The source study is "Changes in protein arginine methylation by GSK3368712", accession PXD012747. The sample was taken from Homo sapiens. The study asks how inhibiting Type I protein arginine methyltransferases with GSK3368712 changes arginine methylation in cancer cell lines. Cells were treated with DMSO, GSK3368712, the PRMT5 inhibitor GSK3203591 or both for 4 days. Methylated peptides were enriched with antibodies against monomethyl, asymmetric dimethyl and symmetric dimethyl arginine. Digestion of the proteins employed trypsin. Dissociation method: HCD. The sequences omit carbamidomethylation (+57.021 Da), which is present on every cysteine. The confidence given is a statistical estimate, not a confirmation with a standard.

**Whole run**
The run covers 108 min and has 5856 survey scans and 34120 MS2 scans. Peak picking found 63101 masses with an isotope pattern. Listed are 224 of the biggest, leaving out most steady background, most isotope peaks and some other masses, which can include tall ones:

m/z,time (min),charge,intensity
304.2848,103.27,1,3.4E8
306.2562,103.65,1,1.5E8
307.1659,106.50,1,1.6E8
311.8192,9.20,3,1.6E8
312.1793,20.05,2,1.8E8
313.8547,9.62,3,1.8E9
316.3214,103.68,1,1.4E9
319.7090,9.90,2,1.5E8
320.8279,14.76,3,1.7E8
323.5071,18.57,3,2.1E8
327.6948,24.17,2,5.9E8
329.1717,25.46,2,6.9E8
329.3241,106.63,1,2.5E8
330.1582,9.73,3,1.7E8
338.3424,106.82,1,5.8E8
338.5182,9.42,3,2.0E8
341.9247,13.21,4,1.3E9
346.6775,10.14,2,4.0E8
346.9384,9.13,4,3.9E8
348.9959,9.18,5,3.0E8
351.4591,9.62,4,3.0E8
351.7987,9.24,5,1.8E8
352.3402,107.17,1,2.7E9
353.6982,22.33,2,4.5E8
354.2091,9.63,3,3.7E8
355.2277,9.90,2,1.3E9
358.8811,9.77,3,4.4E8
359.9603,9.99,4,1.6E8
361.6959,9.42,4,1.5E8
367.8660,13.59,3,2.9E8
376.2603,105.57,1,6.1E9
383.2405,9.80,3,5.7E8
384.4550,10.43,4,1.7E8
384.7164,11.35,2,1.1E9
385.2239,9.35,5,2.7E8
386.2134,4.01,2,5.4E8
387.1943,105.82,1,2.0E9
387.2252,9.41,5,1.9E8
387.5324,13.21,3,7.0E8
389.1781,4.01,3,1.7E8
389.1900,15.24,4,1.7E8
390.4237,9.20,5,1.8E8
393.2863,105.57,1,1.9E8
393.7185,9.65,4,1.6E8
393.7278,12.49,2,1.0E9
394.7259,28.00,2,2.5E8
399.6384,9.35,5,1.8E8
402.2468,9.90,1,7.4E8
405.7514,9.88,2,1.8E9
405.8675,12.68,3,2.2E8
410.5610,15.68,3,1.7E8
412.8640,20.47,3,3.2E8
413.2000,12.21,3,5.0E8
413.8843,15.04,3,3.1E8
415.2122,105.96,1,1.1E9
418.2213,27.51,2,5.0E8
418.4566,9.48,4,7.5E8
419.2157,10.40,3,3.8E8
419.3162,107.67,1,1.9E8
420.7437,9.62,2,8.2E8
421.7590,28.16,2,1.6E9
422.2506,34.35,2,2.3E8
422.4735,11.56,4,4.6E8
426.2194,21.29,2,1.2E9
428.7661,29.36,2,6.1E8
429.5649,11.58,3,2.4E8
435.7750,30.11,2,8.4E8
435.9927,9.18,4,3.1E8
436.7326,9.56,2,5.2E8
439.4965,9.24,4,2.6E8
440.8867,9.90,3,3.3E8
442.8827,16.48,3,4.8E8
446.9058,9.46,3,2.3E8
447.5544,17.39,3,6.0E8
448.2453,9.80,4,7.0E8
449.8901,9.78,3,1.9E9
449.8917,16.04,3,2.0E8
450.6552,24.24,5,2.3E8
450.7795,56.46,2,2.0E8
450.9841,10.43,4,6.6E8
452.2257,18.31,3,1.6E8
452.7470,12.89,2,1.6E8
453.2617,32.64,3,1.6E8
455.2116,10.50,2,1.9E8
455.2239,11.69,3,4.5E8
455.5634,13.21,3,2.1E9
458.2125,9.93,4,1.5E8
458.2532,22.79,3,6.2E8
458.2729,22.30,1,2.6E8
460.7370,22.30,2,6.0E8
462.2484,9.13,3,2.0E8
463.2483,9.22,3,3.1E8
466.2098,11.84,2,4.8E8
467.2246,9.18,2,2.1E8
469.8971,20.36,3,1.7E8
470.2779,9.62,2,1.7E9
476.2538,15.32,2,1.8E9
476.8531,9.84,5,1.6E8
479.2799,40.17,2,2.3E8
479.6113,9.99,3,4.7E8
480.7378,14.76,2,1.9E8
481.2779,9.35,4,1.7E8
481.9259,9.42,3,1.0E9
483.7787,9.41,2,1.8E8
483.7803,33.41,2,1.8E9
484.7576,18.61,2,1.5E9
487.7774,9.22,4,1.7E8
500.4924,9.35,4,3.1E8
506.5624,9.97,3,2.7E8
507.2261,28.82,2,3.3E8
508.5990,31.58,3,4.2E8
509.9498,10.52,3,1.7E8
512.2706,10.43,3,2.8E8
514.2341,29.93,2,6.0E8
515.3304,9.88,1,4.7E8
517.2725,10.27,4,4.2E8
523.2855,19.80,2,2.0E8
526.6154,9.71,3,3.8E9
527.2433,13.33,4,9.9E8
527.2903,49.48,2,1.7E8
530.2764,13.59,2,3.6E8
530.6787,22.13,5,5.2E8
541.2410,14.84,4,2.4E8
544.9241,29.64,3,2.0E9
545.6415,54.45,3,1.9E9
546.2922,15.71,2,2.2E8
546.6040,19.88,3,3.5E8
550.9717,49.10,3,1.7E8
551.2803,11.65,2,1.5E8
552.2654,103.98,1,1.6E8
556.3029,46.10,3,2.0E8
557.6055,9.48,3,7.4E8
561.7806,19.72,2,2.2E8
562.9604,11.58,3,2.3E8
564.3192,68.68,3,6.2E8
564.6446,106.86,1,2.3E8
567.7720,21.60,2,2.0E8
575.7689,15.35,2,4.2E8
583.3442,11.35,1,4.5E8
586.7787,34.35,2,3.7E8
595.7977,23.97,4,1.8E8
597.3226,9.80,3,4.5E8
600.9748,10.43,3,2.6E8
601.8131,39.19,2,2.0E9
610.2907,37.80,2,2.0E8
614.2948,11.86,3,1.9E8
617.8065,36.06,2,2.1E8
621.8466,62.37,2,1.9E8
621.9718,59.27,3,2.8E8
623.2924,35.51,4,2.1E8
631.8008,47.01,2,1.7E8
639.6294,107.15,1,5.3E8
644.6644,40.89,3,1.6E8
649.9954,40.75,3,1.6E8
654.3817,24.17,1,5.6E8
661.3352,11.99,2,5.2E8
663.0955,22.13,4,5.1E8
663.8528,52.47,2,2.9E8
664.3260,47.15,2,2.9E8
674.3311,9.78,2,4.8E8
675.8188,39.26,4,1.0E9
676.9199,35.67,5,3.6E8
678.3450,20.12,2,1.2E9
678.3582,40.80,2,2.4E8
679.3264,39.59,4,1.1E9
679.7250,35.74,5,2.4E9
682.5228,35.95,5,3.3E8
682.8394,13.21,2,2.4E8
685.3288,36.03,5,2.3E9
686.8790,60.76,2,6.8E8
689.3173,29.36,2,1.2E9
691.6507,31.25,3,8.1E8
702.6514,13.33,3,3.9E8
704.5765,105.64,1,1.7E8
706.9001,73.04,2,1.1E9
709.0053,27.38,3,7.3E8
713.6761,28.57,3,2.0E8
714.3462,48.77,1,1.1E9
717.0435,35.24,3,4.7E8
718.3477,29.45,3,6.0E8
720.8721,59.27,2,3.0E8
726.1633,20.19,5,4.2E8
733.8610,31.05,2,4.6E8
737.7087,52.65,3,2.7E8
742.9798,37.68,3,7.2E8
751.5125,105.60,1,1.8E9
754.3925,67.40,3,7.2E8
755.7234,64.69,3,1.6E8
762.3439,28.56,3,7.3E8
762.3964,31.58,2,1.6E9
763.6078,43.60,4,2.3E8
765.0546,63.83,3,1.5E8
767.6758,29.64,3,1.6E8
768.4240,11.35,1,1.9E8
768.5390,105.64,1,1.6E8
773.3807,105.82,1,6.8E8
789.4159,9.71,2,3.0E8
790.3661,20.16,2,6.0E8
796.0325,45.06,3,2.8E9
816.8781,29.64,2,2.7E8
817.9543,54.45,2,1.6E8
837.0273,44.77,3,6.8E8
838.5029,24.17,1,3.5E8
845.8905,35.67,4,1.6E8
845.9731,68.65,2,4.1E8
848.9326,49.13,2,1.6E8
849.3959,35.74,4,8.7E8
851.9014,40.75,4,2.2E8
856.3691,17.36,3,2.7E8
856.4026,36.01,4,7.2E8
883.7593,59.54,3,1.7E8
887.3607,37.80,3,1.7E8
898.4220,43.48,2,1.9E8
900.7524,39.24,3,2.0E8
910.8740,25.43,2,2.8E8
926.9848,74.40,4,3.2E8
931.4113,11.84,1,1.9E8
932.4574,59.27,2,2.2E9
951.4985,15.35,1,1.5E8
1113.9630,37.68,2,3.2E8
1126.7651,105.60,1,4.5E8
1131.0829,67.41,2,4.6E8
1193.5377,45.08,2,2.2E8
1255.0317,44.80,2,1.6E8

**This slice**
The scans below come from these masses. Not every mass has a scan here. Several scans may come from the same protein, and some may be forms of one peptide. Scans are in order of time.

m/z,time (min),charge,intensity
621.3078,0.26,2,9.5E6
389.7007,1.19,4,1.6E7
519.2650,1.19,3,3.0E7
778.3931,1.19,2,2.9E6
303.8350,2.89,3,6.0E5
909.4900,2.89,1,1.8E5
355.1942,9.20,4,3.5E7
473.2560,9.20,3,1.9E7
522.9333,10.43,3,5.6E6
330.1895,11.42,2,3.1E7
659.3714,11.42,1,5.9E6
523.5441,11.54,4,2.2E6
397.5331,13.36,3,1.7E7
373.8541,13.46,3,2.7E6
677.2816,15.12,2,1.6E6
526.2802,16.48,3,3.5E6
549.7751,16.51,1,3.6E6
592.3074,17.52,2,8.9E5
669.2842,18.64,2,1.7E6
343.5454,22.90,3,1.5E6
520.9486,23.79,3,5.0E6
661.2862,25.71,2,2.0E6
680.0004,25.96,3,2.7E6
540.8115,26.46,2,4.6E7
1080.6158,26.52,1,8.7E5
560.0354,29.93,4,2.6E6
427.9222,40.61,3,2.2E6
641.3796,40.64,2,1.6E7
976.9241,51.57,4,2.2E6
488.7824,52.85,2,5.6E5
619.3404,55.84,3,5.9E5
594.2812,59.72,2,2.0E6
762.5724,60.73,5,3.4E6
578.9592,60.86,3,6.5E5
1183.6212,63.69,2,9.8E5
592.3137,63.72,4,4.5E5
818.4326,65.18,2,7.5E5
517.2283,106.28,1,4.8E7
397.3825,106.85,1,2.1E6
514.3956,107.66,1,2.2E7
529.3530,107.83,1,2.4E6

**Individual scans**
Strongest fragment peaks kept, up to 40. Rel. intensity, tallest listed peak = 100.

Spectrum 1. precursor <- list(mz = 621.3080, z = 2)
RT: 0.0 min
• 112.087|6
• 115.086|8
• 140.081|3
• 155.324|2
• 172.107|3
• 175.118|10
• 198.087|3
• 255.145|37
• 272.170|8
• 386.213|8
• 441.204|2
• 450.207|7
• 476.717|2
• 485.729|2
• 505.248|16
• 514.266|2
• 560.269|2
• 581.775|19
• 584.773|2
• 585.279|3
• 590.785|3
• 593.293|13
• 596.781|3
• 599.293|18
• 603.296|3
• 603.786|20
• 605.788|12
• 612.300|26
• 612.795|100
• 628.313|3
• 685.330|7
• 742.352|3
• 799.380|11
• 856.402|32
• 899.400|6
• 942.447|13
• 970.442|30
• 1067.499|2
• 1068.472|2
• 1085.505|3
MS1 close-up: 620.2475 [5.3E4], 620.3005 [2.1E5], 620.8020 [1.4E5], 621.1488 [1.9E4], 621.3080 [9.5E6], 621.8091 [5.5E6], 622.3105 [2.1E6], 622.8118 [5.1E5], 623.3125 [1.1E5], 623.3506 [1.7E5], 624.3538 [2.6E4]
Possible peptides: {"GTGR[Methyl]GGGGGGGGGAPR": 0.99}
Fragment assignments: precursor-17^2 at 612.80, y2-17 at 255.15, y12 at 856.40, b14 at 970.44, precursor-18^2 at 612.30, y13-17^2 at 505.25, a14 at 942.45, y11 at 799.38, y1 at 175.12, b4 at 386.21, y2 at 272.17, b13^2 at 450.21, y9 at 685.33, immonium R-17 at 112.09, b13 at 899.40, y10 at 742.35, y8 at 628.31, b3-18 at 198.09, b14-18^2 at 476.72, y6 at 514.27, b15 at 1067.50, b14^2 at 485.73, b13-18^2 at 441.20

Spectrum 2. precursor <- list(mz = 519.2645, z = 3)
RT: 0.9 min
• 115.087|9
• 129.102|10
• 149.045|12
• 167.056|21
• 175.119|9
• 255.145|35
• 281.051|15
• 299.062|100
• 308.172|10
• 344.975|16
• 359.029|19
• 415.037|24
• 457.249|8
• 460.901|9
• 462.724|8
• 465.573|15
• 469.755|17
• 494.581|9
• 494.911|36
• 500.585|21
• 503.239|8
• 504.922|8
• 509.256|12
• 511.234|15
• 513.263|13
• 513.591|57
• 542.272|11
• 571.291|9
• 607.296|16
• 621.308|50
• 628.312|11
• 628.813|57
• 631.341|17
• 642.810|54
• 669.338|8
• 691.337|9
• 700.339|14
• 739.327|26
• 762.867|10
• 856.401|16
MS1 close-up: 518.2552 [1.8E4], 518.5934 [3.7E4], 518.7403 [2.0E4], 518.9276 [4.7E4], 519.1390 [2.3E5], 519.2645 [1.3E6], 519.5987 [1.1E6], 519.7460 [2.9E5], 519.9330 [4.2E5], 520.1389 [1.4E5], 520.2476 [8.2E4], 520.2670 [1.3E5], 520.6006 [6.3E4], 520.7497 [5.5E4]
Compared with scan 1, this peptide measures about 314.17 Da heavier. Recurring here: scan 1's y1, y8 and y12. Shifted by that mass, divided by the ion's charge: that scan's b13^2 to 607.30 (b16^2 here), b14^2 to 642.81 (b17^2 here).
Possible peptides: {"SGR[Methyl]GTGR[Methyl]GGGGGGGGGAPR": 0.85}
Fragment assignments: precursor-17^3 at 513.59, b17^2 at 642.81, y16^2 at 621.31, y2-17 at 255.15, y12 at 856.40, b16^2 at 607.30, precursor-18^3 at 513.26, y8 at 628.31, y14^2 at 542.27, y1 at 175.12, b18^2 at 691.34, y7 at 571.29, y5 at 457.25

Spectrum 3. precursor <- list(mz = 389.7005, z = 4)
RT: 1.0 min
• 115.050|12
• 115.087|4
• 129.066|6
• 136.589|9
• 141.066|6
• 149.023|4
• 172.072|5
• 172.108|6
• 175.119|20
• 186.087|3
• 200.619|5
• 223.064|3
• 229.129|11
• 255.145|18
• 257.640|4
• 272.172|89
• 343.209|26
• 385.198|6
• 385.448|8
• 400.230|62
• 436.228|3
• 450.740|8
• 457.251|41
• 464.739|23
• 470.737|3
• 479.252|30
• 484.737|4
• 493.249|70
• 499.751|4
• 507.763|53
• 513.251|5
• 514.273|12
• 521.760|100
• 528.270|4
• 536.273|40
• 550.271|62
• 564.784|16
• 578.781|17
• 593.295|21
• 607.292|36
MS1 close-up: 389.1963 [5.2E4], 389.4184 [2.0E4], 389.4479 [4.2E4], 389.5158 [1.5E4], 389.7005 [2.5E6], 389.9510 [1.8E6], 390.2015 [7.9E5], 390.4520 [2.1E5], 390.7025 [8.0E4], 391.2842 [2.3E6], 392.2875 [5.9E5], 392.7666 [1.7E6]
The same neutral mass as scan 2, in a different charge state and at about the same time. The peaks in common include that scan's b16^2, y1 and y5.
Possible peptides: {"SGR[Methyl]GTGR[Methyl]GGGGGGGGGAPR": 0.75}
Fragment assignments: b13^2 at 521.76, y2 at 272.17, b12^2 at 493.25, y4 at 400.23, b14^2 at 550.27, y5 at 457.25, b16^2 at 607.29, y3 at 343.21, b11^2 at 464.74, y1 at 175.12, y2-17 at 255.15, b15^2 at 578.78, y6 at 514.27, internal GG at 115.05, y5^2 at 229.13, y2^2 at 136.59, precursor-18^4 13C at 385.45, precursor-18^4 at 385.20, internal GA at 129.07, y3^2 at 172.11, internal GGG at 172.07, y4^2 at 200.62, b12-17^2 at 484.74, y6^2 at 257.64, internal GGA at 186.09, b10^2 at 436.23

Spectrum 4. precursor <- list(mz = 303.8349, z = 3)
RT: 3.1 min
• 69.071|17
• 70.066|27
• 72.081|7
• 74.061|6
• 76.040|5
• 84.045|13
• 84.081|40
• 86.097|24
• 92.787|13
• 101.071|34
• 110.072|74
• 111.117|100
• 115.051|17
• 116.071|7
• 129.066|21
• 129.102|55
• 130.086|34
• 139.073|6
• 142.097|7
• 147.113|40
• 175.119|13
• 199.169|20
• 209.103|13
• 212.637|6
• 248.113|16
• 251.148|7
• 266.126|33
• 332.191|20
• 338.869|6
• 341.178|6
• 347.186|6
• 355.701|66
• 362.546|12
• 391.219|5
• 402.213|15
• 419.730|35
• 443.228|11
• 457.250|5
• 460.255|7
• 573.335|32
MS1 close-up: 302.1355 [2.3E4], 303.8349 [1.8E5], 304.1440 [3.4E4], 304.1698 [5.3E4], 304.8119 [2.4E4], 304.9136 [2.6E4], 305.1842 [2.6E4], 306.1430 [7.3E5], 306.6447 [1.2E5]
Possible peptides: {"AGAHLQGGAK": 0.99}
Fragment assignments: immonium H at 110.07, y7^2 at 355.70, y1-18 at 129.10, y1 at 147.11, immonium K-17 at 84.08, y9^2 at 419.73, y1-17 at 130.09, a2 at 101.07, internal GAH at 266.13, y6 at 573.34, immonium L/I at 86.10, b2 at 129.07, y4 at 332.19, internal GG at 115.05, immonium Q-17 at 84.05, internal AH at 209.10, y5-17 at 443.23, y5 at 460.26, internal HL at 251.15, y1^2 at 74.06, y7-17^2 at 347.19, y8^2 at 391.22

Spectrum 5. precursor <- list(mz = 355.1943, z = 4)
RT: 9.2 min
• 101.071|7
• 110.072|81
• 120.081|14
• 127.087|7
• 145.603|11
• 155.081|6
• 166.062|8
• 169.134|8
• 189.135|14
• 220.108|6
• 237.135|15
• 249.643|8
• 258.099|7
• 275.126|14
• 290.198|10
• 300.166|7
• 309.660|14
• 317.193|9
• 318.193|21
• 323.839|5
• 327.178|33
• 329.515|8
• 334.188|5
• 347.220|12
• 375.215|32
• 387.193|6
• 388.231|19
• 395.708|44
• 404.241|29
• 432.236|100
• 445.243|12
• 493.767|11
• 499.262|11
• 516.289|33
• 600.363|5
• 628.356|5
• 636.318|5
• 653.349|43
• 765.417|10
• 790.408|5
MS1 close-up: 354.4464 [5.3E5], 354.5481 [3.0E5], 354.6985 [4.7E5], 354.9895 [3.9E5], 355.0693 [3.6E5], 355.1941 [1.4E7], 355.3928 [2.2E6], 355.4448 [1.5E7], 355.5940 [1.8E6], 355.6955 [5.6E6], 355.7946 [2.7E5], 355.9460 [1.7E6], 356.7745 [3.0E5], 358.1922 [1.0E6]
Possible peptides: {"R[Methyl]FGGPVHHQAQR[Methyl]": 0.90}
Fragment assignments: b4 at 432.24, immonium H at 110.07, y6^2 at 395.71, y5 at 653.35, y5^2 at 327.18, y4 at 516.29, b3 at 375.22, a4 at 404.24, b2 at 318.19, y3 at 388.23, internal VH at 237.14, immonium F at 120.08, internal HH at 275.13, y1 at 189.14, a3 at 347.22, y7^2 at 445.24, y8^2 at 493.77, y4-17 at 499.26, b7 at 765.42, a2 at 290.20, y2 at 317.19, y8^3 at 329.52, immonium Q at 101.07, y2-17 at 300.17, internal GP-28 at 127.09, y6-17^2 at 387.19, internal GP at 155.08, b6 at 628.36, internal PVH at 334.19, y6 at 790.41, y5-17 at 636.32, a6 at 600.36

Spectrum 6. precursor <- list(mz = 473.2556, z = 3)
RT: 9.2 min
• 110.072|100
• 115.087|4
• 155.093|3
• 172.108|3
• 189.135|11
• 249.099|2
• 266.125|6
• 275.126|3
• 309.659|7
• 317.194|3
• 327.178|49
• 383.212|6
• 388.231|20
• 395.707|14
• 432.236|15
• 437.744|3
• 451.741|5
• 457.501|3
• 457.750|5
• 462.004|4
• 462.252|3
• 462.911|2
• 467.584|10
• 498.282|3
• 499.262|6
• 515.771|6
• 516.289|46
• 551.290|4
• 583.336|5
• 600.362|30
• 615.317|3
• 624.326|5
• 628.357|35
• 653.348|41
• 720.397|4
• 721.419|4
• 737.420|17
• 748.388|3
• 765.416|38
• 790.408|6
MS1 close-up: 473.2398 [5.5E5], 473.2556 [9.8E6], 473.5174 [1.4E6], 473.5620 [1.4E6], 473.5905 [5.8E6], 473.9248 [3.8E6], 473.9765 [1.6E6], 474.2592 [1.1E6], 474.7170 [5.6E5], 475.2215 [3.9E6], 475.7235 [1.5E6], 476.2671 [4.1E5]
Same neutral mass as scan 5, at another charge and at about the same time. Recurring here: that scan's y1, y2, y3, y4, y5, y5^2, y6 and y6^2.
Possible peptides: {"R[Methyl]FGGPVHHQAQR[Methyl]": 0.90}
Fragment assignments: immonium H at 110.07, y5^2 at 327.18, y4 at 516.29, y5 at 653.35, b7 at 765.42, b6 at 628.36, a6 at 600.36, y3 at 388.23, a7 at 737.42, b4 at 432.24, y6^2 at 395.71, y1 at 189.14, precursor-17^3 at 467.58, y6 at 790.41, b7^2 at 383.21, b9^2 at 515.77, y4-17 at 499.26, internal HQ at 266.13, y11^2 at 624.33, b8^2 at 451.74, b10^2 at 551.29, y1-17 at 172.11, internal HH at 275.13, b7-17 at 748.39, y4-18 at 498.28, y2 at 317.19, b11^2 at 615.32

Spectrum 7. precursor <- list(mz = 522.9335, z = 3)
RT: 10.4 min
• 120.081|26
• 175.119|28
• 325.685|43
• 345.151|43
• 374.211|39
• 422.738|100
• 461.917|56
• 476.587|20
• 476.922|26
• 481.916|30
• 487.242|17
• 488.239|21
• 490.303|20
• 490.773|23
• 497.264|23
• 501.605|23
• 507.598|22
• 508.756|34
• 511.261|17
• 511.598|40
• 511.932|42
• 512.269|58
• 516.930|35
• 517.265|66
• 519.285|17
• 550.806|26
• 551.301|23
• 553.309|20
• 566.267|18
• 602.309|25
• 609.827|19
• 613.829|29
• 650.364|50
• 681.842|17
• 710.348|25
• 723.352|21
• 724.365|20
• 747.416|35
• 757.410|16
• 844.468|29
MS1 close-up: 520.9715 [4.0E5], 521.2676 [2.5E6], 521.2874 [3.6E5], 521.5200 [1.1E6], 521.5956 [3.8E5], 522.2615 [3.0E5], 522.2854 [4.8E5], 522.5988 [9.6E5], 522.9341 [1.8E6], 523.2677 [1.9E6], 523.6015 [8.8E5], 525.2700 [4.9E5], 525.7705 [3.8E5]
Possible peptides: no reliable match

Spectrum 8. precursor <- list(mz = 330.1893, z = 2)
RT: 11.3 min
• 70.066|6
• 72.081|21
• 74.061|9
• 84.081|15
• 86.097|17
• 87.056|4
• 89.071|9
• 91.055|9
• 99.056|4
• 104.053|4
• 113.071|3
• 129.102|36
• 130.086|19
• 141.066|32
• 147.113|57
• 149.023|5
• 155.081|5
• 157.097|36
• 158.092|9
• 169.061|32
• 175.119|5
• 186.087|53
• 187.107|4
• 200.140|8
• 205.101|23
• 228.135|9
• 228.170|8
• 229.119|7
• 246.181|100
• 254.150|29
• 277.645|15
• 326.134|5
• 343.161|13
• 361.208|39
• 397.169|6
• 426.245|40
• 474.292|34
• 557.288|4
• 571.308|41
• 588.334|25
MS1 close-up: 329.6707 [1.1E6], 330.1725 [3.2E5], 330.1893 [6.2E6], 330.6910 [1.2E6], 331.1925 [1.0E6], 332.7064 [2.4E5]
Possible peptides: {"GAGLDVK": 0.90}
Fragment assignments: y2 at 246.18, y1 at 147.11, b3 at 186.09, y3 at 361.21, y1-18 at 129.10, y4 at 474.29, immonium V at 72.08, y1-17 at 130.09, immonium L/I at 86.10, immonium K-17 at 84.08, a3 at 158.09, y2-18 at 228.17, internal LD at 229.12

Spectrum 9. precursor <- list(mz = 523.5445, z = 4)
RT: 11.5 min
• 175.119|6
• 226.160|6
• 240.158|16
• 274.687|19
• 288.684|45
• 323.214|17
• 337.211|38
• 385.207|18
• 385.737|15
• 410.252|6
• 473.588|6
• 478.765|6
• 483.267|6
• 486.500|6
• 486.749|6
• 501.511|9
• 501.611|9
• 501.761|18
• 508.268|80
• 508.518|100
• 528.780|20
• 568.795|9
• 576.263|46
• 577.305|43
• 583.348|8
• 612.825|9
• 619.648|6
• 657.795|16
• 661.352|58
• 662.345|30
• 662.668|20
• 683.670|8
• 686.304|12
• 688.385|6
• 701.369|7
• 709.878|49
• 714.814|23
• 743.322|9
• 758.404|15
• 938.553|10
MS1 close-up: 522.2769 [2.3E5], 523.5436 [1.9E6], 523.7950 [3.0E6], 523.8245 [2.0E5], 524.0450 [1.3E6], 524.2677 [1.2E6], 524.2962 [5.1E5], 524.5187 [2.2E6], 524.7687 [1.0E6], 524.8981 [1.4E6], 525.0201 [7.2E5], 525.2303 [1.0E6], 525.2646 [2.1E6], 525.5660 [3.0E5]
Possible peptides: {"RKPPPPPPAPPSTSAPGR[Methyl]GGR": 0.85}
Fragment assignments: y14^2 at 661.35, y15^2 at 709.88, b5^2 at 288.68, y12^2 at 577.31, b6^2 at 337.21, y11^2 at 528.78, y12^3 at 385.21, b4^2 at 240.16, b7^2 at 385.74, y16^2 at 758.40, b9 at 938.55, y13^2 at 612.83, y12-17^2 at 568.80, y15-17^2 at 701.37, y15^3 at 473.59, y1 at 175.12

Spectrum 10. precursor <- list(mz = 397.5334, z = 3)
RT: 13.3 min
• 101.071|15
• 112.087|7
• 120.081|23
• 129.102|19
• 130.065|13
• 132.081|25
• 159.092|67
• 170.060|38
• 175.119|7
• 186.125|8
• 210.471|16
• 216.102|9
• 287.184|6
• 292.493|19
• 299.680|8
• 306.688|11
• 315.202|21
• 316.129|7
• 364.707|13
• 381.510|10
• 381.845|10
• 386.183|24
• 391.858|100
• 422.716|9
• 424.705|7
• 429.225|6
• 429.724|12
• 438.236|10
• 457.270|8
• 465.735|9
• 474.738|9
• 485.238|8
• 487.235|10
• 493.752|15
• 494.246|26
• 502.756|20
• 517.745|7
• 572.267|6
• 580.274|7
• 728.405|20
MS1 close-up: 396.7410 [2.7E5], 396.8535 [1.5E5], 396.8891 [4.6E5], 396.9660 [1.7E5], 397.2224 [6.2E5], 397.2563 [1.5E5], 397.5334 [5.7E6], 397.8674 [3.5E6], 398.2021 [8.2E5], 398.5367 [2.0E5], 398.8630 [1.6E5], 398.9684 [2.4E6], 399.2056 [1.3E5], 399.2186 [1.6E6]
Possible peptides: {"WEMDR[Dimethyl]GRGR": 0.45, "WEMDRGR[Dimethyl]GR": 0.40}
Fragment assignments (top candidate): precursor-17^3 at 391.86, immonium W at 159.09, y8-17^2 at 494.25, y5^2 at 315.20, y8^2 at 502.76, y7^3 at 292.49, y8-18^2 at 493.75, y7-17^2 at 429.72, y5-17^2 at 306.69, y7^2 at 438.24, b2 at 316.13, immonium R-17 at 112.09, y1 at 175.12, y7-18^2 at 429.23

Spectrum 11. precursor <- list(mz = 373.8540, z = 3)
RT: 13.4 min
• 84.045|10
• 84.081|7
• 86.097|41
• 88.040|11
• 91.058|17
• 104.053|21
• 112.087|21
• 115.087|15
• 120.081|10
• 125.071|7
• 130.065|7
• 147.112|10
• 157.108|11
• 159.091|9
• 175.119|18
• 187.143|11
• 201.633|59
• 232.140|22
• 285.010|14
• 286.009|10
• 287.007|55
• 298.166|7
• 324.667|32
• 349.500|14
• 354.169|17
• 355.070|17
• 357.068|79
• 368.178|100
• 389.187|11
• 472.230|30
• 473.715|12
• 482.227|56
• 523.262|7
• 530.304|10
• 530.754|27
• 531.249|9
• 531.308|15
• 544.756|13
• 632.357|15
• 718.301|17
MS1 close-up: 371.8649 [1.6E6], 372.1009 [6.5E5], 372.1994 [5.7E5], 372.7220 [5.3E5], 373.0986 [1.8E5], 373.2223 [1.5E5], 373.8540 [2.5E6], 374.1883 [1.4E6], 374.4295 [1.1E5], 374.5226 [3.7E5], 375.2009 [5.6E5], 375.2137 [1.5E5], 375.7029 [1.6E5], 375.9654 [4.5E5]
Possible peptides: {"RWEMDR[Methyl]GR": 0.99}
Fragment assignments: precursor-17^3 at 368.18, y3^2 at 201.63, y7^2 at 482.23, y5^2 at 324.67, b3 at 472.23, y2 at 232.14, immonium M at 104.05, immonium R-17 at 112.09, y1 at 175.12, b5 at 718.30, y7-17^2 at 473.72, immonium D at 88.04, y6^2 at 389.19, y1-18 at 157.11, immonium E-18 at 84.05, immonium W at 159.09

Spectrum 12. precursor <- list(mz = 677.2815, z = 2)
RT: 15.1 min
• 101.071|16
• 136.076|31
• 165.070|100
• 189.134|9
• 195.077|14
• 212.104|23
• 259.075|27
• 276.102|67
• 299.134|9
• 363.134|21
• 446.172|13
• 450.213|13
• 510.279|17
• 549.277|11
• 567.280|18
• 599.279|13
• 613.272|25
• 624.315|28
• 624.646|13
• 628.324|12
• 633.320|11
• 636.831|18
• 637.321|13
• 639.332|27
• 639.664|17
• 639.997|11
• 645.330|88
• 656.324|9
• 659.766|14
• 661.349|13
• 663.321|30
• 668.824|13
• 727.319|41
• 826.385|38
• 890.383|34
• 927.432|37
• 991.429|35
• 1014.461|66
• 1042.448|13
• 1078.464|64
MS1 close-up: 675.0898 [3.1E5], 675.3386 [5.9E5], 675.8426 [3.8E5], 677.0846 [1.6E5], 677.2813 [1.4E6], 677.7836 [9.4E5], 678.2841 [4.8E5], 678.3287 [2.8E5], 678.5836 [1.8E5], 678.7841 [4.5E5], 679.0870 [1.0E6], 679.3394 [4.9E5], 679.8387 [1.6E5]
Possible peptides: {"M[Oxidation]QSTYNYNM[Oxidation]R[Methyl]": 0.99}
Fragment assignments: b2 at 276.10, y8-64 at 1014.46, y8 at 1078.46, y5 at 727.32, y6-64 at 826.39, y7-64 at 927.43, y7 at 991.43, y6 at 890.38, immonium Y at 136.08, y5-64 at 663.32, b2-17 at 259.08, y4 at 613.27, b2-64 at 212.10, b3 at 363.13, immonium Q at 101.07, y3 at 450.21, b4-18 at 446.17, y4-64 at 549.28, y1 at 189.13, b3-64 at 299.13

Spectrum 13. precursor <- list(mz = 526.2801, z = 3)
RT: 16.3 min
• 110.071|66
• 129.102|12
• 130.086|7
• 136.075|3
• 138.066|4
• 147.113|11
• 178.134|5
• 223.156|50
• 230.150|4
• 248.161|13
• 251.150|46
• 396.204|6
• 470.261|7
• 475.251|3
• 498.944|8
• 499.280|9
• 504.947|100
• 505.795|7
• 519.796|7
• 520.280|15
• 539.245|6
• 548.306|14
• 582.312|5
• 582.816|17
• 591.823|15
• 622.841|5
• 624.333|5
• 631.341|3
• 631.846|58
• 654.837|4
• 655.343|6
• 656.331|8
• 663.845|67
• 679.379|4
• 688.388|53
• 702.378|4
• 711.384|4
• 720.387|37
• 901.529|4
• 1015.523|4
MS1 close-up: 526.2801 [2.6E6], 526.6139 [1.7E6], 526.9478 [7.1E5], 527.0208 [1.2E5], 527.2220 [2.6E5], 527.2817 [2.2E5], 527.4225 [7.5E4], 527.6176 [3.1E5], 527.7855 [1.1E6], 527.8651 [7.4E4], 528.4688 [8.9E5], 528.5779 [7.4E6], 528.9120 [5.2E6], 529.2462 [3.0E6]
Possible peptides: {"HLYLR[Methyl]GGAGVGSM[Oxidation]TK": 0.99}
Fragment assignments: precursor-64^3 at 504.95, y13^2 at 663.85, immonium H at 110.07, y13-64^2 at 631.85, y14-64^2 at 688.39, a2 at 223.16, b2 at 251.15, y14^2 at 720.39, b12-18^2 at 582.82, precursor-18^3 at 520.28, b12^2 at 591.82, b11^2 at 548.31, y2 at 248.16, y1-18 at 129.10, y1 at 147.11, b13-18^2 at 656.33, b9^2 at 470.26, y1-17 at 130.09, b10^2 at 519.80, b3-18 at 396.20, y5 at 539.25, y13-18^2 13C at 655.34, y12^2 at 582.31, y2-18 at 230.15, y14-18^2 at 711.38, y13-18^2 at 654.84, y8-64 at 702.38, immonium Y at 136.08, y7-64 at 631.34, y5-64 at 475.25

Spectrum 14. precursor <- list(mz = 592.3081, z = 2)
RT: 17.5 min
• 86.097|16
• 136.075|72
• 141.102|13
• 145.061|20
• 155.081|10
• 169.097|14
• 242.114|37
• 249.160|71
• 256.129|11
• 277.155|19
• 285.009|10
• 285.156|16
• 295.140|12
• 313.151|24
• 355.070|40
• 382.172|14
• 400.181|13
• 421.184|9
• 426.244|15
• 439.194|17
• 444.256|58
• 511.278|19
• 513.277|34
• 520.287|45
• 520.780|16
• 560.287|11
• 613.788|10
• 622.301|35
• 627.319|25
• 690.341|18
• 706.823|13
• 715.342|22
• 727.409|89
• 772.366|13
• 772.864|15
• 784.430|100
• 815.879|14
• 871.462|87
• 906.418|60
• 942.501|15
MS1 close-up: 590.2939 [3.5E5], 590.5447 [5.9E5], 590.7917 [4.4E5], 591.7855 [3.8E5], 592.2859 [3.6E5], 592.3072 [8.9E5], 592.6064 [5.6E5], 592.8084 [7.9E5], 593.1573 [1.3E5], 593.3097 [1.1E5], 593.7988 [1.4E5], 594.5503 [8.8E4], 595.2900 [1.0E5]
Possible peptides: {"SGPASGPSVPTGR[Methyl]": 0.99}
Fragment assignments: y8 at 784.43, y7 at 727.41, y9 at 871.46, y4 at 444.26, b3 at 242.11, b4 at 313.15, b2 at 145.06, y11-18^2 at 511.28, b6-18 at 439.19, a4 at 285.16, y10 at 942.50, y4-18 at 426.24, b5-18 at 382.17, internal PA at 169.10, b5 at 400.18, internal PA-28 at 141.10, b4-18 at 295.14, internal PAS at 256.13, internal GP at 155.08

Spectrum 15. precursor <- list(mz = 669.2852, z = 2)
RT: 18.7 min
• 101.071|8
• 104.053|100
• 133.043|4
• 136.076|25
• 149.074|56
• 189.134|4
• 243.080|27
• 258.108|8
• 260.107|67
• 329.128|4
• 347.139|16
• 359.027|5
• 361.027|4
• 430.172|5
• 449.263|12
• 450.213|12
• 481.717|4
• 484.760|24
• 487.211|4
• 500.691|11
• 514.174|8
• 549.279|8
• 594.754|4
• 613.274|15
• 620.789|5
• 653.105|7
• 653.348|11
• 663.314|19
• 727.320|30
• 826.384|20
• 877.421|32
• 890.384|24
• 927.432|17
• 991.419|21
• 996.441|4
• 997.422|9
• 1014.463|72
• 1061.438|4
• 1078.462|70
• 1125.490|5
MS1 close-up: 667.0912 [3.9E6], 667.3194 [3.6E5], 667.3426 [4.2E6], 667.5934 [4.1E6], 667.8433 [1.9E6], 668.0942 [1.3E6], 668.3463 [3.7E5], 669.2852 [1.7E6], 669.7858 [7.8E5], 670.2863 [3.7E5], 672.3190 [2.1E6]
Compared with scan 12, this peptide measures about 15.99 Da lighter. The peaks in common include scan 12's y1, y3, y4, y5, y6, y7 and y8. Moved by the same mass: scan 12's b2 to 260.11, b3 to 347.14.
Possible peptides: {"MQSTYNYNM[Oxidation]R[Methyl]": 0.99}
Fragment assignments: immonium M at 104.05, y8-64 at 1014.46, y8 at 1078.46, b2 at 260.11, y5 at 727.32, b2-17 at 243.08, immonium Y at 136.08, y6 at 890.38, y7 at 991.42, y6-64 at 826.38, y7-64 at 927.43, b3 at 347.14, y4 at 613.27, y3 at 450.21, immonium Q at 101.07, y4-64 at 549.28, b4-18 at 430.17, y9-18^2 at 594.75, y7-18^2 at 487.21, b3-18 at 329.13, y1 at 189.13, y8-17 at 1061.44

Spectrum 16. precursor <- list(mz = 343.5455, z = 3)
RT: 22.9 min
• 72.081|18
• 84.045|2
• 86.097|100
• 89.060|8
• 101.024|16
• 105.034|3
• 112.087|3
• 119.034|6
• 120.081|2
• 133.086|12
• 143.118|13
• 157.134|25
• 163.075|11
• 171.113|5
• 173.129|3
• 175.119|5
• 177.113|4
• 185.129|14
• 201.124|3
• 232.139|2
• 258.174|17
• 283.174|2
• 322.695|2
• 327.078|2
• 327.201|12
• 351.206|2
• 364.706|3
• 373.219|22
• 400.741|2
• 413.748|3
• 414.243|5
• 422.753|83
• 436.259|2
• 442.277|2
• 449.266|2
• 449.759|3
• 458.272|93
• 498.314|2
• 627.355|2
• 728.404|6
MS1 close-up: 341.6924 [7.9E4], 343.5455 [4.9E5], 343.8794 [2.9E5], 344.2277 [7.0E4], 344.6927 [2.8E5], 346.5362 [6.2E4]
Possible peptides: {"LAVTELR[Methyl]GR": 0.99}
Fragment assignments: immonium L/I at 86.10, y8^2 at 458.27, y7^2 at 422.75, a2 at 157.13, y6^2 at 373.22, immonium V at 72.08, y4^2 at 258.17, b2 at 185.13, internal AV-28 at 143.12, y6-17 at 728.40, internal AV at 171.11, y1 at 175.12, y7-17^2 at 414.24, immonium R-17 at 112.09, internal VT-28 at 173.13, y8-17^2 at 449.76, internal VT at 201.12, y6-17^2 at 364.71, y7-18^2 at 413.75, y2 at 232.14, y5^2 at 322.70, y5-17 at 627.36, immonium E-18 at 84.05, y8-18^2 at 449.27, y4-17 at 498.31

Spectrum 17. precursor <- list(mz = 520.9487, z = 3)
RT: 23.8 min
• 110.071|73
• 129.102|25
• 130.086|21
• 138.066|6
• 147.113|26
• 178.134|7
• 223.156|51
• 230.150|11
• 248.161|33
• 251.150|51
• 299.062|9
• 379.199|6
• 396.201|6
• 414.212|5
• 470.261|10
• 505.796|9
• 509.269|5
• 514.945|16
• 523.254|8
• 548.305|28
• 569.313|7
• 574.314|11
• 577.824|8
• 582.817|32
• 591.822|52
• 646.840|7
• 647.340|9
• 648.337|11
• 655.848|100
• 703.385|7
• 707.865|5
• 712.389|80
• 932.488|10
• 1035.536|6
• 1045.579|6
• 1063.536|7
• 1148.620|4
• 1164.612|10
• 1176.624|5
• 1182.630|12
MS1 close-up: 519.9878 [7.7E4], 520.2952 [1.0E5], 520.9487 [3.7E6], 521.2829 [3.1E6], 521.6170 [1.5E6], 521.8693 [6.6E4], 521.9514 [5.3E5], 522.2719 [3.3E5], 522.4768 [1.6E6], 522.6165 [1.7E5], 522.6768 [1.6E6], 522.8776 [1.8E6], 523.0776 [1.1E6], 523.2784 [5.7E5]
Compared with scan 13, the neutral mass is about 15.99 Da lighter. Shared peaks include scan 13's b2, b9^2, b11^2, b12^2, y1 and y2. Shifted by that mass, divided by the ion's charge: scan 13's y5 to 523.25, y12^2 to 574.31, y13^2 to 655.85, y14^2 to 712.39.
Possible peptides: {"HLYLR[Methyl]GGAGVGSMTK": 0.99}
Fragment assignments: y13^2 at 655.85, y14^2 at 712.39, immonium H at 110.07, b12^2 at 591.82, b2 at 251.15, a2 at 223.16, y2 at 248.16, b12-18^2 at 582.82, b11^2 at 548.31, y1 at 147.11, y1-18 at 129.10, y1-17 at 130.09, precursor-18^3 at 514.95, b12 at 1182.63, b13-18^2 at 648.34, y2-18 at 230.15, y12^2 at 574.31, b9^2 at 470.26, y13-18^2 13C at 647.34, y5 at 523.25, y14-18^2 at 703.39, y13-18^2 at 646.84, y3 at 379.20, b3-18 at 396.20, b14^2 at 707.87, b3 at 414.21

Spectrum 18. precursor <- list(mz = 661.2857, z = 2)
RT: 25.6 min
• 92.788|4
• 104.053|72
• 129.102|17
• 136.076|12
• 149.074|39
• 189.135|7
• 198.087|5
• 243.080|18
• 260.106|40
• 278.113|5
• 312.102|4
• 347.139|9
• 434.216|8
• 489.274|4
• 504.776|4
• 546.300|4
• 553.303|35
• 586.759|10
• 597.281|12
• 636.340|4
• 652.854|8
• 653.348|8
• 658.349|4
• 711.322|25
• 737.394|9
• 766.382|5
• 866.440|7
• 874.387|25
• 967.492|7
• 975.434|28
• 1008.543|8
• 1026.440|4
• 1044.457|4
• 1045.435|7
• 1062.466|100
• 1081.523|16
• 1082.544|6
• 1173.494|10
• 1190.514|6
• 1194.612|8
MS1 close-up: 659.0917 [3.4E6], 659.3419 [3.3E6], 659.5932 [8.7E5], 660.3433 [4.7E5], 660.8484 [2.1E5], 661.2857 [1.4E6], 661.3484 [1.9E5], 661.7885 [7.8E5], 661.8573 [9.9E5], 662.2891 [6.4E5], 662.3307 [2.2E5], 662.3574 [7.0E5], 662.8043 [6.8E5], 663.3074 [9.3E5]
Relative to scan 15, the neutral mass is about 16.00 Da lighter. Recurring here: that scan's b2, b3 and y1. Moved by the same mass: that scan's y3 to 434.22, y4 to 597.28, y5 to 711.32, y6 to 874.39, y7 to 975.43.
Possible peptides: {"MQSTYNYNMR[Methyl]": 0.99}
Fragment assignments: y8 at 1062.47, immonium M at 104.05, b2 at 260.11, y7 at 975.43, y5 at 711.32, y6 at 874.39, b2-17 at 243.08, immonium Y at 136.08, y4 at 597.28, y9-18^2 at 586.76, y9-17 at 1173.49, b3 at 347.14, y3 at 434.22, y1 at 189.14, y8-17 at 1045.44, y9 at 1190.51, internal YN at 278.11, y8-18 at 1044.46

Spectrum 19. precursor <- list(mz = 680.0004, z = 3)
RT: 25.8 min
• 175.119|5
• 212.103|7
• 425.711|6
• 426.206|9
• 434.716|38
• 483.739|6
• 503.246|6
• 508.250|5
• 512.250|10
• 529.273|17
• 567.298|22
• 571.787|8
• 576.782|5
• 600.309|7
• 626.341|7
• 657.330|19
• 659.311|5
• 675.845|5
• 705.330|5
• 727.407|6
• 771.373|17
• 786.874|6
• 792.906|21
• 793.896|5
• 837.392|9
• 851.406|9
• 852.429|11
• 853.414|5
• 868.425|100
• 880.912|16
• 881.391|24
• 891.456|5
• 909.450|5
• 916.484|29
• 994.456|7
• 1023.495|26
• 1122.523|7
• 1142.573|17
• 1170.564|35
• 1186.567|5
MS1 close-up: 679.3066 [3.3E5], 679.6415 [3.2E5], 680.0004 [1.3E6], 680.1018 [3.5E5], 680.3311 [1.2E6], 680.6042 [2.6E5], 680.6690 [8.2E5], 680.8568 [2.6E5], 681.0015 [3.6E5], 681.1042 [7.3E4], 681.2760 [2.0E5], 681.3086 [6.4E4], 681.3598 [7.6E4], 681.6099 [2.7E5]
Possible peptides: {"GLGR[Methyl]GGGGPEGGGFPNGAGPAER": 0.99}
Fragment assignments: y9 at 868.43, y9^2 at 434.72, b14 at 1170.56, b13 at 1023.50, y7 at 657.33, a14 at 1142.57, y8 at 771.37, y5 at 529.27, b10 at 852.43, b13^2 at 512.25, y9-17 at 851.41, y9-17^2 at 426.21, b8 at 626.34, internal PN at 212.10, y6 at 600.31, b13-18^2 at 503.25, y9-18^2 at 425.71, b12^2 at 483.74, y13 at 1186.57, b11 at 909.45, y10^2 at 508.25, y1 at 175.12, b14-18^2 at 576.78

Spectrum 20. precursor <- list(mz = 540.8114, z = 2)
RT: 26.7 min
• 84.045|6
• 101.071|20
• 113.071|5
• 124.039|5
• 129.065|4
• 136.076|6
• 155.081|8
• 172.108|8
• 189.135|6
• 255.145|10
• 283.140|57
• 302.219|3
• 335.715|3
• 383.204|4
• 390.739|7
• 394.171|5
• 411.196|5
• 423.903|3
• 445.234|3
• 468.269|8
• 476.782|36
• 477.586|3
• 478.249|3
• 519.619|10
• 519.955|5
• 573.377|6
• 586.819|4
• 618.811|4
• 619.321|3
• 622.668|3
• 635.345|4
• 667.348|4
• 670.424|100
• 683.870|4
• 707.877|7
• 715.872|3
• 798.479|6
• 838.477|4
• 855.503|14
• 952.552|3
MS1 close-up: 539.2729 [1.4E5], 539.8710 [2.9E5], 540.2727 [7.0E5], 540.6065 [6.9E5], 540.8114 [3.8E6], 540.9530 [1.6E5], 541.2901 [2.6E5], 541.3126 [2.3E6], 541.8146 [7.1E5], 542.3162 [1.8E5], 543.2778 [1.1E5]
Possible peptides: {"GAPGQPGTILR[Methyl]": 0.99}
Fragment assignments: y6 at 670.42, b4 at 283.14, y9^2 at 476.78, a2 at 101.07, y8 at 855.50, a4 at 255.15, y1-17 at 172.11, y9-17^2 at 468.27, internal PG at 155.08, y7-18^2 at 390.74, y1 at 189.14, y5 at 573.38, immonium Q-17 at 84.05, y7 at 798.48, b5-17 at 394.17, b5 at 411.20, b2 at 129.07, y8-17 at 838.48, a5 at 383.20, y2 at 302.22, y9 at 952.55, y6^2 at 335.72

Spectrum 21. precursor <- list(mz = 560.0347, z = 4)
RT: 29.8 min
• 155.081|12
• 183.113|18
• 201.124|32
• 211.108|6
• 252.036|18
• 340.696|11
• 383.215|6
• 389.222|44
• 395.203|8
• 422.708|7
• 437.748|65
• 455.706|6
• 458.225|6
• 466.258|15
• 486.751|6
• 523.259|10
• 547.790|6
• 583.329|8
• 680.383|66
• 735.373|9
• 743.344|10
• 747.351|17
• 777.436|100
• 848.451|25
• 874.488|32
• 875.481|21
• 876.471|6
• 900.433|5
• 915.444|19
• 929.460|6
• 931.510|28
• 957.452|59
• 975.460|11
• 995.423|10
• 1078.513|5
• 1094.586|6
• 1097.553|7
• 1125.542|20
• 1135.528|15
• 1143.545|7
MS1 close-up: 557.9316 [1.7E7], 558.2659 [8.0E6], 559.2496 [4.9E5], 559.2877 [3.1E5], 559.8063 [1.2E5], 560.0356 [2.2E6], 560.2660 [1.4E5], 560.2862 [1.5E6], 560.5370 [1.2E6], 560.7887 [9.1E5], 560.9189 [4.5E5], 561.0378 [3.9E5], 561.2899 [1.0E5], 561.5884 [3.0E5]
Possible peptides: {"EVSGFR[Methyl]GGGGGPAYGPPPSLHAR": 0.90}
Fragment assignments: y7 at 777.44, y6 at 680.38, y8^2 at 437.75, b11-18 at 957.45, y7^2 at 389.22, a2 at 201.12, y8 at 874.49, y9 at 931.51, b13-18 at 1125.54, y9^2 at 466.26, internal GP at 155.08, b11 at 975.46, y6^2 at 340.70, y5 at 583.33, b13 at 1143.55, b2-18 at 211.11, y10^2 at 547.79, y3 at 383.22, b10-18 at 900.43

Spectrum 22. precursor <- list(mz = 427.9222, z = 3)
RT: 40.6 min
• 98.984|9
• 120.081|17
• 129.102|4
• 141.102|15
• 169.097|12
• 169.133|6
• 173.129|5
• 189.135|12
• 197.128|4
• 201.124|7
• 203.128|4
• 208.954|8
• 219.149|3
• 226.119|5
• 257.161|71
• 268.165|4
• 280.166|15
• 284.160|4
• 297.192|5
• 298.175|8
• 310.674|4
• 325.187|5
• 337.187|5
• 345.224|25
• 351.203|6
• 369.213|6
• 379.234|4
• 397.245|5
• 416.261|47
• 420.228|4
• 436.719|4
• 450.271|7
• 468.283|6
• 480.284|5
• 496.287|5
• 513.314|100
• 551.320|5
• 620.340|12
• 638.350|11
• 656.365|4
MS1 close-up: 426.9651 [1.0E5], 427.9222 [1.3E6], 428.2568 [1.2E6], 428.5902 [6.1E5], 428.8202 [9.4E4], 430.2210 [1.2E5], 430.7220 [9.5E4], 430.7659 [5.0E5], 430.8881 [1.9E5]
Possible peptides: {"APVTVTSLPAGVR[Methyl]": 0.99}
Fragment assignments: y5 at 513.31, y5^2 at 257.16, y4 at 416.26, y3 at 345.22, a2 at 141.10, internal PVT-18 at 280.17, b2 at 169.10, y1 at 189.14, b7-18 at 638.35, internal PVT at 298.18, b5-18 at 450.27, internal VT at 201.12, b4-18 at 351.20, internal PV-28 at 169.13, b5 at 468.28, b4 at 369.21, b6-18 at 551.32, internal PAGV at 325.19, y5-17 at 496.29, internal VT-28 at 173.13, internal PAG at 226.12, internal PVTV at 397.25, internal PV at 197.13, b3 at 268.17, b7 at 656.37

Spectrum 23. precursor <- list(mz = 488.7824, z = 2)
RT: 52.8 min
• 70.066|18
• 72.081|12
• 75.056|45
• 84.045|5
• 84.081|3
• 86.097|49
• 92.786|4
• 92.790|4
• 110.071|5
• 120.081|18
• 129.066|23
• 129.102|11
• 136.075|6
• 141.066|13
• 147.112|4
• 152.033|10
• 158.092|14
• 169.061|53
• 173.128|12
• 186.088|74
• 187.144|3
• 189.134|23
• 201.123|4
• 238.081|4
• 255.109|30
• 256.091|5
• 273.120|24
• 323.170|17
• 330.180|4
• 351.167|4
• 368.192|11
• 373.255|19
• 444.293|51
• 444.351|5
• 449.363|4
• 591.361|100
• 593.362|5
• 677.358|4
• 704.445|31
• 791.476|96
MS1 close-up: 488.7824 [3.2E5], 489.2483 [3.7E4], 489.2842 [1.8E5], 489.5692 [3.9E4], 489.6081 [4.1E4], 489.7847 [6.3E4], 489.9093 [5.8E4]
Possible peptides: {"GQSLFAALR[Methyl]": 0.99}
Fragment assignments: y5 at 591.36, y7 at 791.48, b2 at 186.09, b2-17 at 169.06, y4 at 444.29, immonium L/I at 86.10, y6 at 704.45, b3-18 at 255.11, b3 at 273.12, y1 at 189.13, y3 at 373.26, immonium F at 120.08, a2 at 158.09, internal SL-28 at 173.13, b4-18 at 368.19, immonium Q-17 at 84.05, b3-17 at 256.09, internal SL at 201.12

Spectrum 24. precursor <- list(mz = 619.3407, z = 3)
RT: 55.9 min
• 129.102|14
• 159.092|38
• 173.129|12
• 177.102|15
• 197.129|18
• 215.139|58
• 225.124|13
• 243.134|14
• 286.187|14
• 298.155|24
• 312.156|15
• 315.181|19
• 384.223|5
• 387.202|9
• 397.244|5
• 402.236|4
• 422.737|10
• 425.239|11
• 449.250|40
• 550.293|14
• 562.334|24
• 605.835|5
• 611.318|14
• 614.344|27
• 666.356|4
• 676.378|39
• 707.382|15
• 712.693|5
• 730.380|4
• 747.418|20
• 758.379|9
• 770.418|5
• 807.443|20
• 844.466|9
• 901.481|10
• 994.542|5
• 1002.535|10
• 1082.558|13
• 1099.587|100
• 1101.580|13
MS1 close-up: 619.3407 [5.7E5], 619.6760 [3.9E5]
Possible peptides: {"ELSLWKPTGPANIYPR[Methyl]": 0.99}
Fragment assignments: y10 at 1099.59, a2 at 215.14, y3 at 449.25, y5 at 676.38, immonium W at 159.09, y11^2 at 614.34, y4 at 562.33, y14^2 at 807.44, y6 at 747.42, internal WK at 315.18, b3-18 at 312.16, y12^2 at 707.38, y10^2 at 550.29, b5-18 at 611.32, y2 at 286.19, b2 at 243.13, y10-17 at 1082.56, b2-18 at 225.12, b4-18 at 425.24, y9 at 1002.54, y8 at 901.48, y7^2 at 422.74, y7 at 844.47, internal SLW at 387.20, internal KPTG at 384.22, y11-17^2 at 605.84, b9-18 at 994.54

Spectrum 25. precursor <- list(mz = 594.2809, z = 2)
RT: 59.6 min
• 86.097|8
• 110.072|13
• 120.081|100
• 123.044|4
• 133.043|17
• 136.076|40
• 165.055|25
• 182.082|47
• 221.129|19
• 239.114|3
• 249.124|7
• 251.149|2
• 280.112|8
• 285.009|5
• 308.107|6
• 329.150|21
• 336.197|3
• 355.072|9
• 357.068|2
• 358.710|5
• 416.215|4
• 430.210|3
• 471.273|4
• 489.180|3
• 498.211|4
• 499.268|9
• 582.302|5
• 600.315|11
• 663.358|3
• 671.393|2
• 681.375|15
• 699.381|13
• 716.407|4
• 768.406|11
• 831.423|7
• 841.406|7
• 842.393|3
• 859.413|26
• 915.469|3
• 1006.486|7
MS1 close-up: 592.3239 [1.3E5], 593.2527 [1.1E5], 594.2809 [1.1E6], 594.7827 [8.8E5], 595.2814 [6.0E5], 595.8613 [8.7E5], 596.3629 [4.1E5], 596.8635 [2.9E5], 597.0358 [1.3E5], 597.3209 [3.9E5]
Possible peptides: {"TFLHTVCFY": 0.99}
Fragment assignments: immonium F at 120.08, y1 at 182.08, immonium Y at 136.08, b7 at 859.41, y2 at 329.15, a2 at 221.13, immonium C(cam) at 133.04, b6-18 at 681.38, b6 at 699.38, immonium H at 110.07, b5 at 600.32, b4 at 499.27, immonium L/I at 86.10, internal CF-28 at 280.11, b8 at 1006.49, a7 at 831.42, b2 at 249.12, b7-18 at 841.41, internal CF at 308.11, b5-18 at 582.30, a4 at 471.27, internal HTVC at 498.21, y3 at 489.18, b7^2 at 430.21, internal HT at 239.11, internal LH at 251.15, a6 at 671.39

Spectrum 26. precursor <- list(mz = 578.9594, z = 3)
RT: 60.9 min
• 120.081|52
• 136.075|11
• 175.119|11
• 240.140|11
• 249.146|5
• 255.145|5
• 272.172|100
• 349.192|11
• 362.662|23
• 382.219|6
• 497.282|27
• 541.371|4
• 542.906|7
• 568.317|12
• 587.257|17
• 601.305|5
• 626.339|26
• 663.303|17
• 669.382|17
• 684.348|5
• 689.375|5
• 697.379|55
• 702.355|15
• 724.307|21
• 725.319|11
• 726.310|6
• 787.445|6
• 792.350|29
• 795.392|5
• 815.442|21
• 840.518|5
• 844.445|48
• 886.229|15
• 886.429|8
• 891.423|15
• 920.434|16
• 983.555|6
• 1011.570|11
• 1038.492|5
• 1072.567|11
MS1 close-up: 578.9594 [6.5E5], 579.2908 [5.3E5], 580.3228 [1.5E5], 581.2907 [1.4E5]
Possible peptides: {"R[Methyl]GGPPFAFVEFEDPR": 0.99}
Fragment assignments: y2 at 272.17, b7 at 697.38, immonium F at 120.08, b8 at 844.45, y6 at 792.35, b6 at 626.34, a7 at 669.38, y5 at 663.30, y7 at 891.42, y1 at 175.12, b7^2 at 349.19, b10 at 1072.57, b5^2 at 240.14, b4 at 382.22, y8 at 1038.49, y2-17 at 255.15, b11-18^2 at 601.31

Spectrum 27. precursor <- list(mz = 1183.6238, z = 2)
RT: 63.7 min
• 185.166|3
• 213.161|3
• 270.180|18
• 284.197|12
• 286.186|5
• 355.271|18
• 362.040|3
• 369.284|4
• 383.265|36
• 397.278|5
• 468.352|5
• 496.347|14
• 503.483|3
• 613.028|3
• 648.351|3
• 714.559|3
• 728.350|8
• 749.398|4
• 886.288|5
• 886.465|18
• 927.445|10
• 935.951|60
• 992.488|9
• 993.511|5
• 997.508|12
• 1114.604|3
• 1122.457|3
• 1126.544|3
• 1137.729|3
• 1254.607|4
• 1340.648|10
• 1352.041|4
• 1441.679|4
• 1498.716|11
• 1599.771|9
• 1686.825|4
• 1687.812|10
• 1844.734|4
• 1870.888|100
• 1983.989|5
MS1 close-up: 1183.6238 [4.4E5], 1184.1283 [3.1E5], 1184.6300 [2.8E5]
Possible peptides: {"VLGIIPSSTGTSQQTFTSFQPR[Methyl]": 0.99}
Fragment assignments: y17 at 1870.89, y17^2 at 935.95, b4 at 383.27, a4 at 355.27, b3 at 270.18, b5 at 496.35, internal LGI at 284.20, y8 at 997.51, y13 at 1498.72, y17-17^2 at 927.45, y11 at 1340.65, y14 at 1599.77, y18^2 at 992.49, y18 at 1983.99, a5 at 468.35, internal LGII at 397.28, y2 at 286.19, y15 at 1686.83, y12 at 1441.68, y6 at 749.40, b2 at 213.16, y5 at 648.35, a2 at 185.17

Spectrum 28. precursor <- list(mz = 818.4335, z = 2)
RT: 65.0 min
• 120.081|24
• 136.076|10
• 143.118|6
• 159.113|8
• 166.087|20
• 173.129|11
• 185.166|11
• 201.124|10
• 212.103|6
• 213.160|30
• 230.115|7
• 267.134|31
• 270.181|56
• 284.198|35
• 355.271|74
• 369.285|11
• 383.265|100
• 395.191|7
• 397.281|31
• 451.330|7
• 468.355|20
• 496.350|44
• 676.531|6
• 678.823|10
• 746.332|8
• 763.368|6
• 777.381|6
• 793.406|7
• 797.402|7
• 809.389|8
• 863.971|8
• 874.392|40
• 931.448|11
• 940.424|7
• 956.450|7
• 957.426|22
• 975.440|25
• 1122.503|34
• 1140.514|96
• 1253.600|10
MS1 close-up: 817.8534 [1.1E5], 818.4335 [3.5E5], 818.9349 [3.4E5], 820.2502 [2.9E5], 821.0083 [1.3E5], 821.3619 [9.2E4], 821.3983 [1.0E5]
Relative to scan 27, the neutral mass is about 730.38 Da lighter. Recurring here: scan 27's b2, b3, b4 and b5. Moved by the same mass: that scan's y8 to 267.13 (y2 here), y17 to 1140.51 (y11 here), y18 to 1253.60 (y12 here).
Possible peptides: {"VLGIIPSSTGTSQQTF": 0.99}
Fragment assignments: b4 at 383.27, y11 at 1140.51, a4 at 355.27, b3 at 270.18, b5 at 496.35, internal LGI at 284.20, y11-18 at 1122.50, y2 at 267.13, internal LGII at 397.28, b2 at 213.16, immonium F at 120.08, a5 at 468.36, y1 at 166.09, a2 at 185.17, y12 at 1253.60, y3 at 395.19, internal QT at 230.12, internal QT-18 at 212.10

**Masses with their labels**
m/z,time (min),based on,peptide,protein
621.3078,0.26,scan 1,GTGR[Methyl]GGGGGGGGGAPR,SRSF1
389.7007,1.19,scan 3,SGR[Methyl]GTGR[Methyl]GGGGGGGGGAPR (uncertain),"SRSF1, if the peptide is right"
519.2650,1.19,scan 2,SGR[Methyl]GTGR[Methyl]GGGGGGGGGAPR,SRSF1
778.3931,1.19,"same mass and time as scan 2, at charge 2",SGR[Methyl]GTGR[Methyl]GGGGGGGGGAPR,SRSF1
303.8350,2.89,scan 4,AGAHLQGGAK,GAPDH
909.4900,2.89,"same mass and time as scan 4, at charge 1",AGAHLQGGAK,GAPDH
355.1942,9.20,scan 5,R[Methyl]FGGPVHHQAQR[Methyl],ELAVL1
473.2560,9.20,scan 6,R[Methyl]FGGPVHHQAQR[Methyl],ELAVL1
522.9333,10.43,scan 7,unassigned,-
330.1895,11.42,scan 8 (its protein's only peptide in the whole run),GAGLDVK,CACNA1S (rests on one peptide)
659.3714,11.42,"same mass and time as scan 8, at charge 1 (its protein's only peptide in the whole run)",GAGLDVK,CACNA1S (rests on one peptide)
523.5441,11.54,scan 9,RKPPPPPPAPPSTSAPGR[Methyl]GGR,BPTF
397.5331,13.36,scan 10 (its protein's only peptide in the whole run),WEMDR[Dimethyl]GRGR (site uncertain),PPAN (rests on one peptide)
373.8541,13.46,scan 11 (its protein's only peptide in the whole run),RWEMDR[Methyl]GR,PPAN (rests on one peptide)
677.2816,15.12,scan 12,M[Oxidation]QSTYNYNM[Oxidation]R[Methyl],STAU1
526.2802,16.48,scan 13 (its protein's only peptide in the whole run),HLYLR[Methyl]GGAGVGSM[Oxidation]TK,RPS19 (rests on one peptide)
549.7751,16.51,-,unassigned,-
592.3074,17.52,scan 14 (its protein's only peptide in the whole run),SGPASGPSVPTGR[Methyl],RELB (rests on one peptide)
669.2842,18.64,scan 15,MQSTYNYNM[Oxidation]R[Methyl],STAU1
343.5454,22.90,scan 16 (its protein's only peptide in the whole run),LAVTELR[Methyl]GR,PEX6 (rests on one peptide)
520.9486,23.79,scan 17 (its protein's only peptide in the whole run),HLYLR[Methyl]GGAGVGSMTK,RPS19 (rests on one peptide)
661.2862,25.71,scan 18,MQSTYNYNMR[Methyl],STAU1
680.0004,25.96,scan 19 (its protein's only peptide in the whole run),GLGR[Methyl]GGGGPEGGGFPNGAGPAER,PAIP1 (rests on one peptide)
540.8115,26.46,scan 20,GAPGQPGTILR[Methyl],HCFC1
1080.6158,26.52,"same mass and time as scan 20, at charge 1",GAPGQPGTILR[Methyl],HCFC1
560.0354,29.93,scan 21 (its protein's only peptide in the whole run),EVSGFR[Methyl]GGGGGPAYGPPPSLHAR,SPEN (rests on one peptide)
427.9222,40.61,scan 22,APVTVTSLPAGVR[Methyl],HCFC1
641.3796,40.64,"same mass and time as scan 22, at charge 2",APVTVTSLPAGVR[Methyl],HCFC1
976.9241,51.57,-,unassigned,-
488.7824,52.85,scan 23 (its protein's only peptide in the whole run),GQSLFAALR[Methyl],FRMD8 (rests on one peptide)
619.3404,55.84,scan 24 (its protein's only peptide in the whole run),ELSLWKPTGPANIYPR[Methyl],BCORL1 (rests on one peptide)
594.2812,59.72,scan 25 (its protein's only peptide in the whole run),TFLHTVCFY,SSU72 (rests on one peptide)
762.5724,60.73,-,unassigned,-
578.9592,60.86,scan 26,R[Methyl]GGPPFAFVEFEDPR,SRSF1
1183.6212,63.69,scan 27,VLGIIPSSTGTSQQTFTSFQPR[Methyl],BPTF
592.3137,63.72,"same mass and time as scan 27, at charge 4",VLGIIPSSTGTSQQTFTSFQPR[Methyl],BPTF
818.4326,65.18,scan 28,VLGIIPSSTGTSQQTF,BPTF
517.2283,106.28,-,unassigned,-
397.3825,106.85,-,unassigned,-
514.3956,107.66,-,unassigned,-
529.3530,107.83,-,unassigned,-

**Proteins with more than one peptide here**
- Scans 1, 2 and 26: 3 peptides of Serine/arginine-rich splicing factor 1 (SRSF1, Q07955). These scans cover residues 51-65 and 91-109 of its 248 residues. Scan 3 may belong here too.
- Scans 9, 27 and 28: 3 peptides of Nucleosome-remodeling factor subunit BPTF (BPTF, Q12830). These scans cover residues 75-95 and 2134-2155 of its 3046 residues.
- Scans 10 and 11: 2 peptides of Suppressor of SWI4 1 homolog (PPAN, Q9NQ55). These scans cover residues 421-430 of its 473 residues.
- Scans 20 and 22: 2 peptides of Host cell factor 1 (HCFC1, P51610). These scans cover residues 512-524 and 837-847 of its 2035 residues.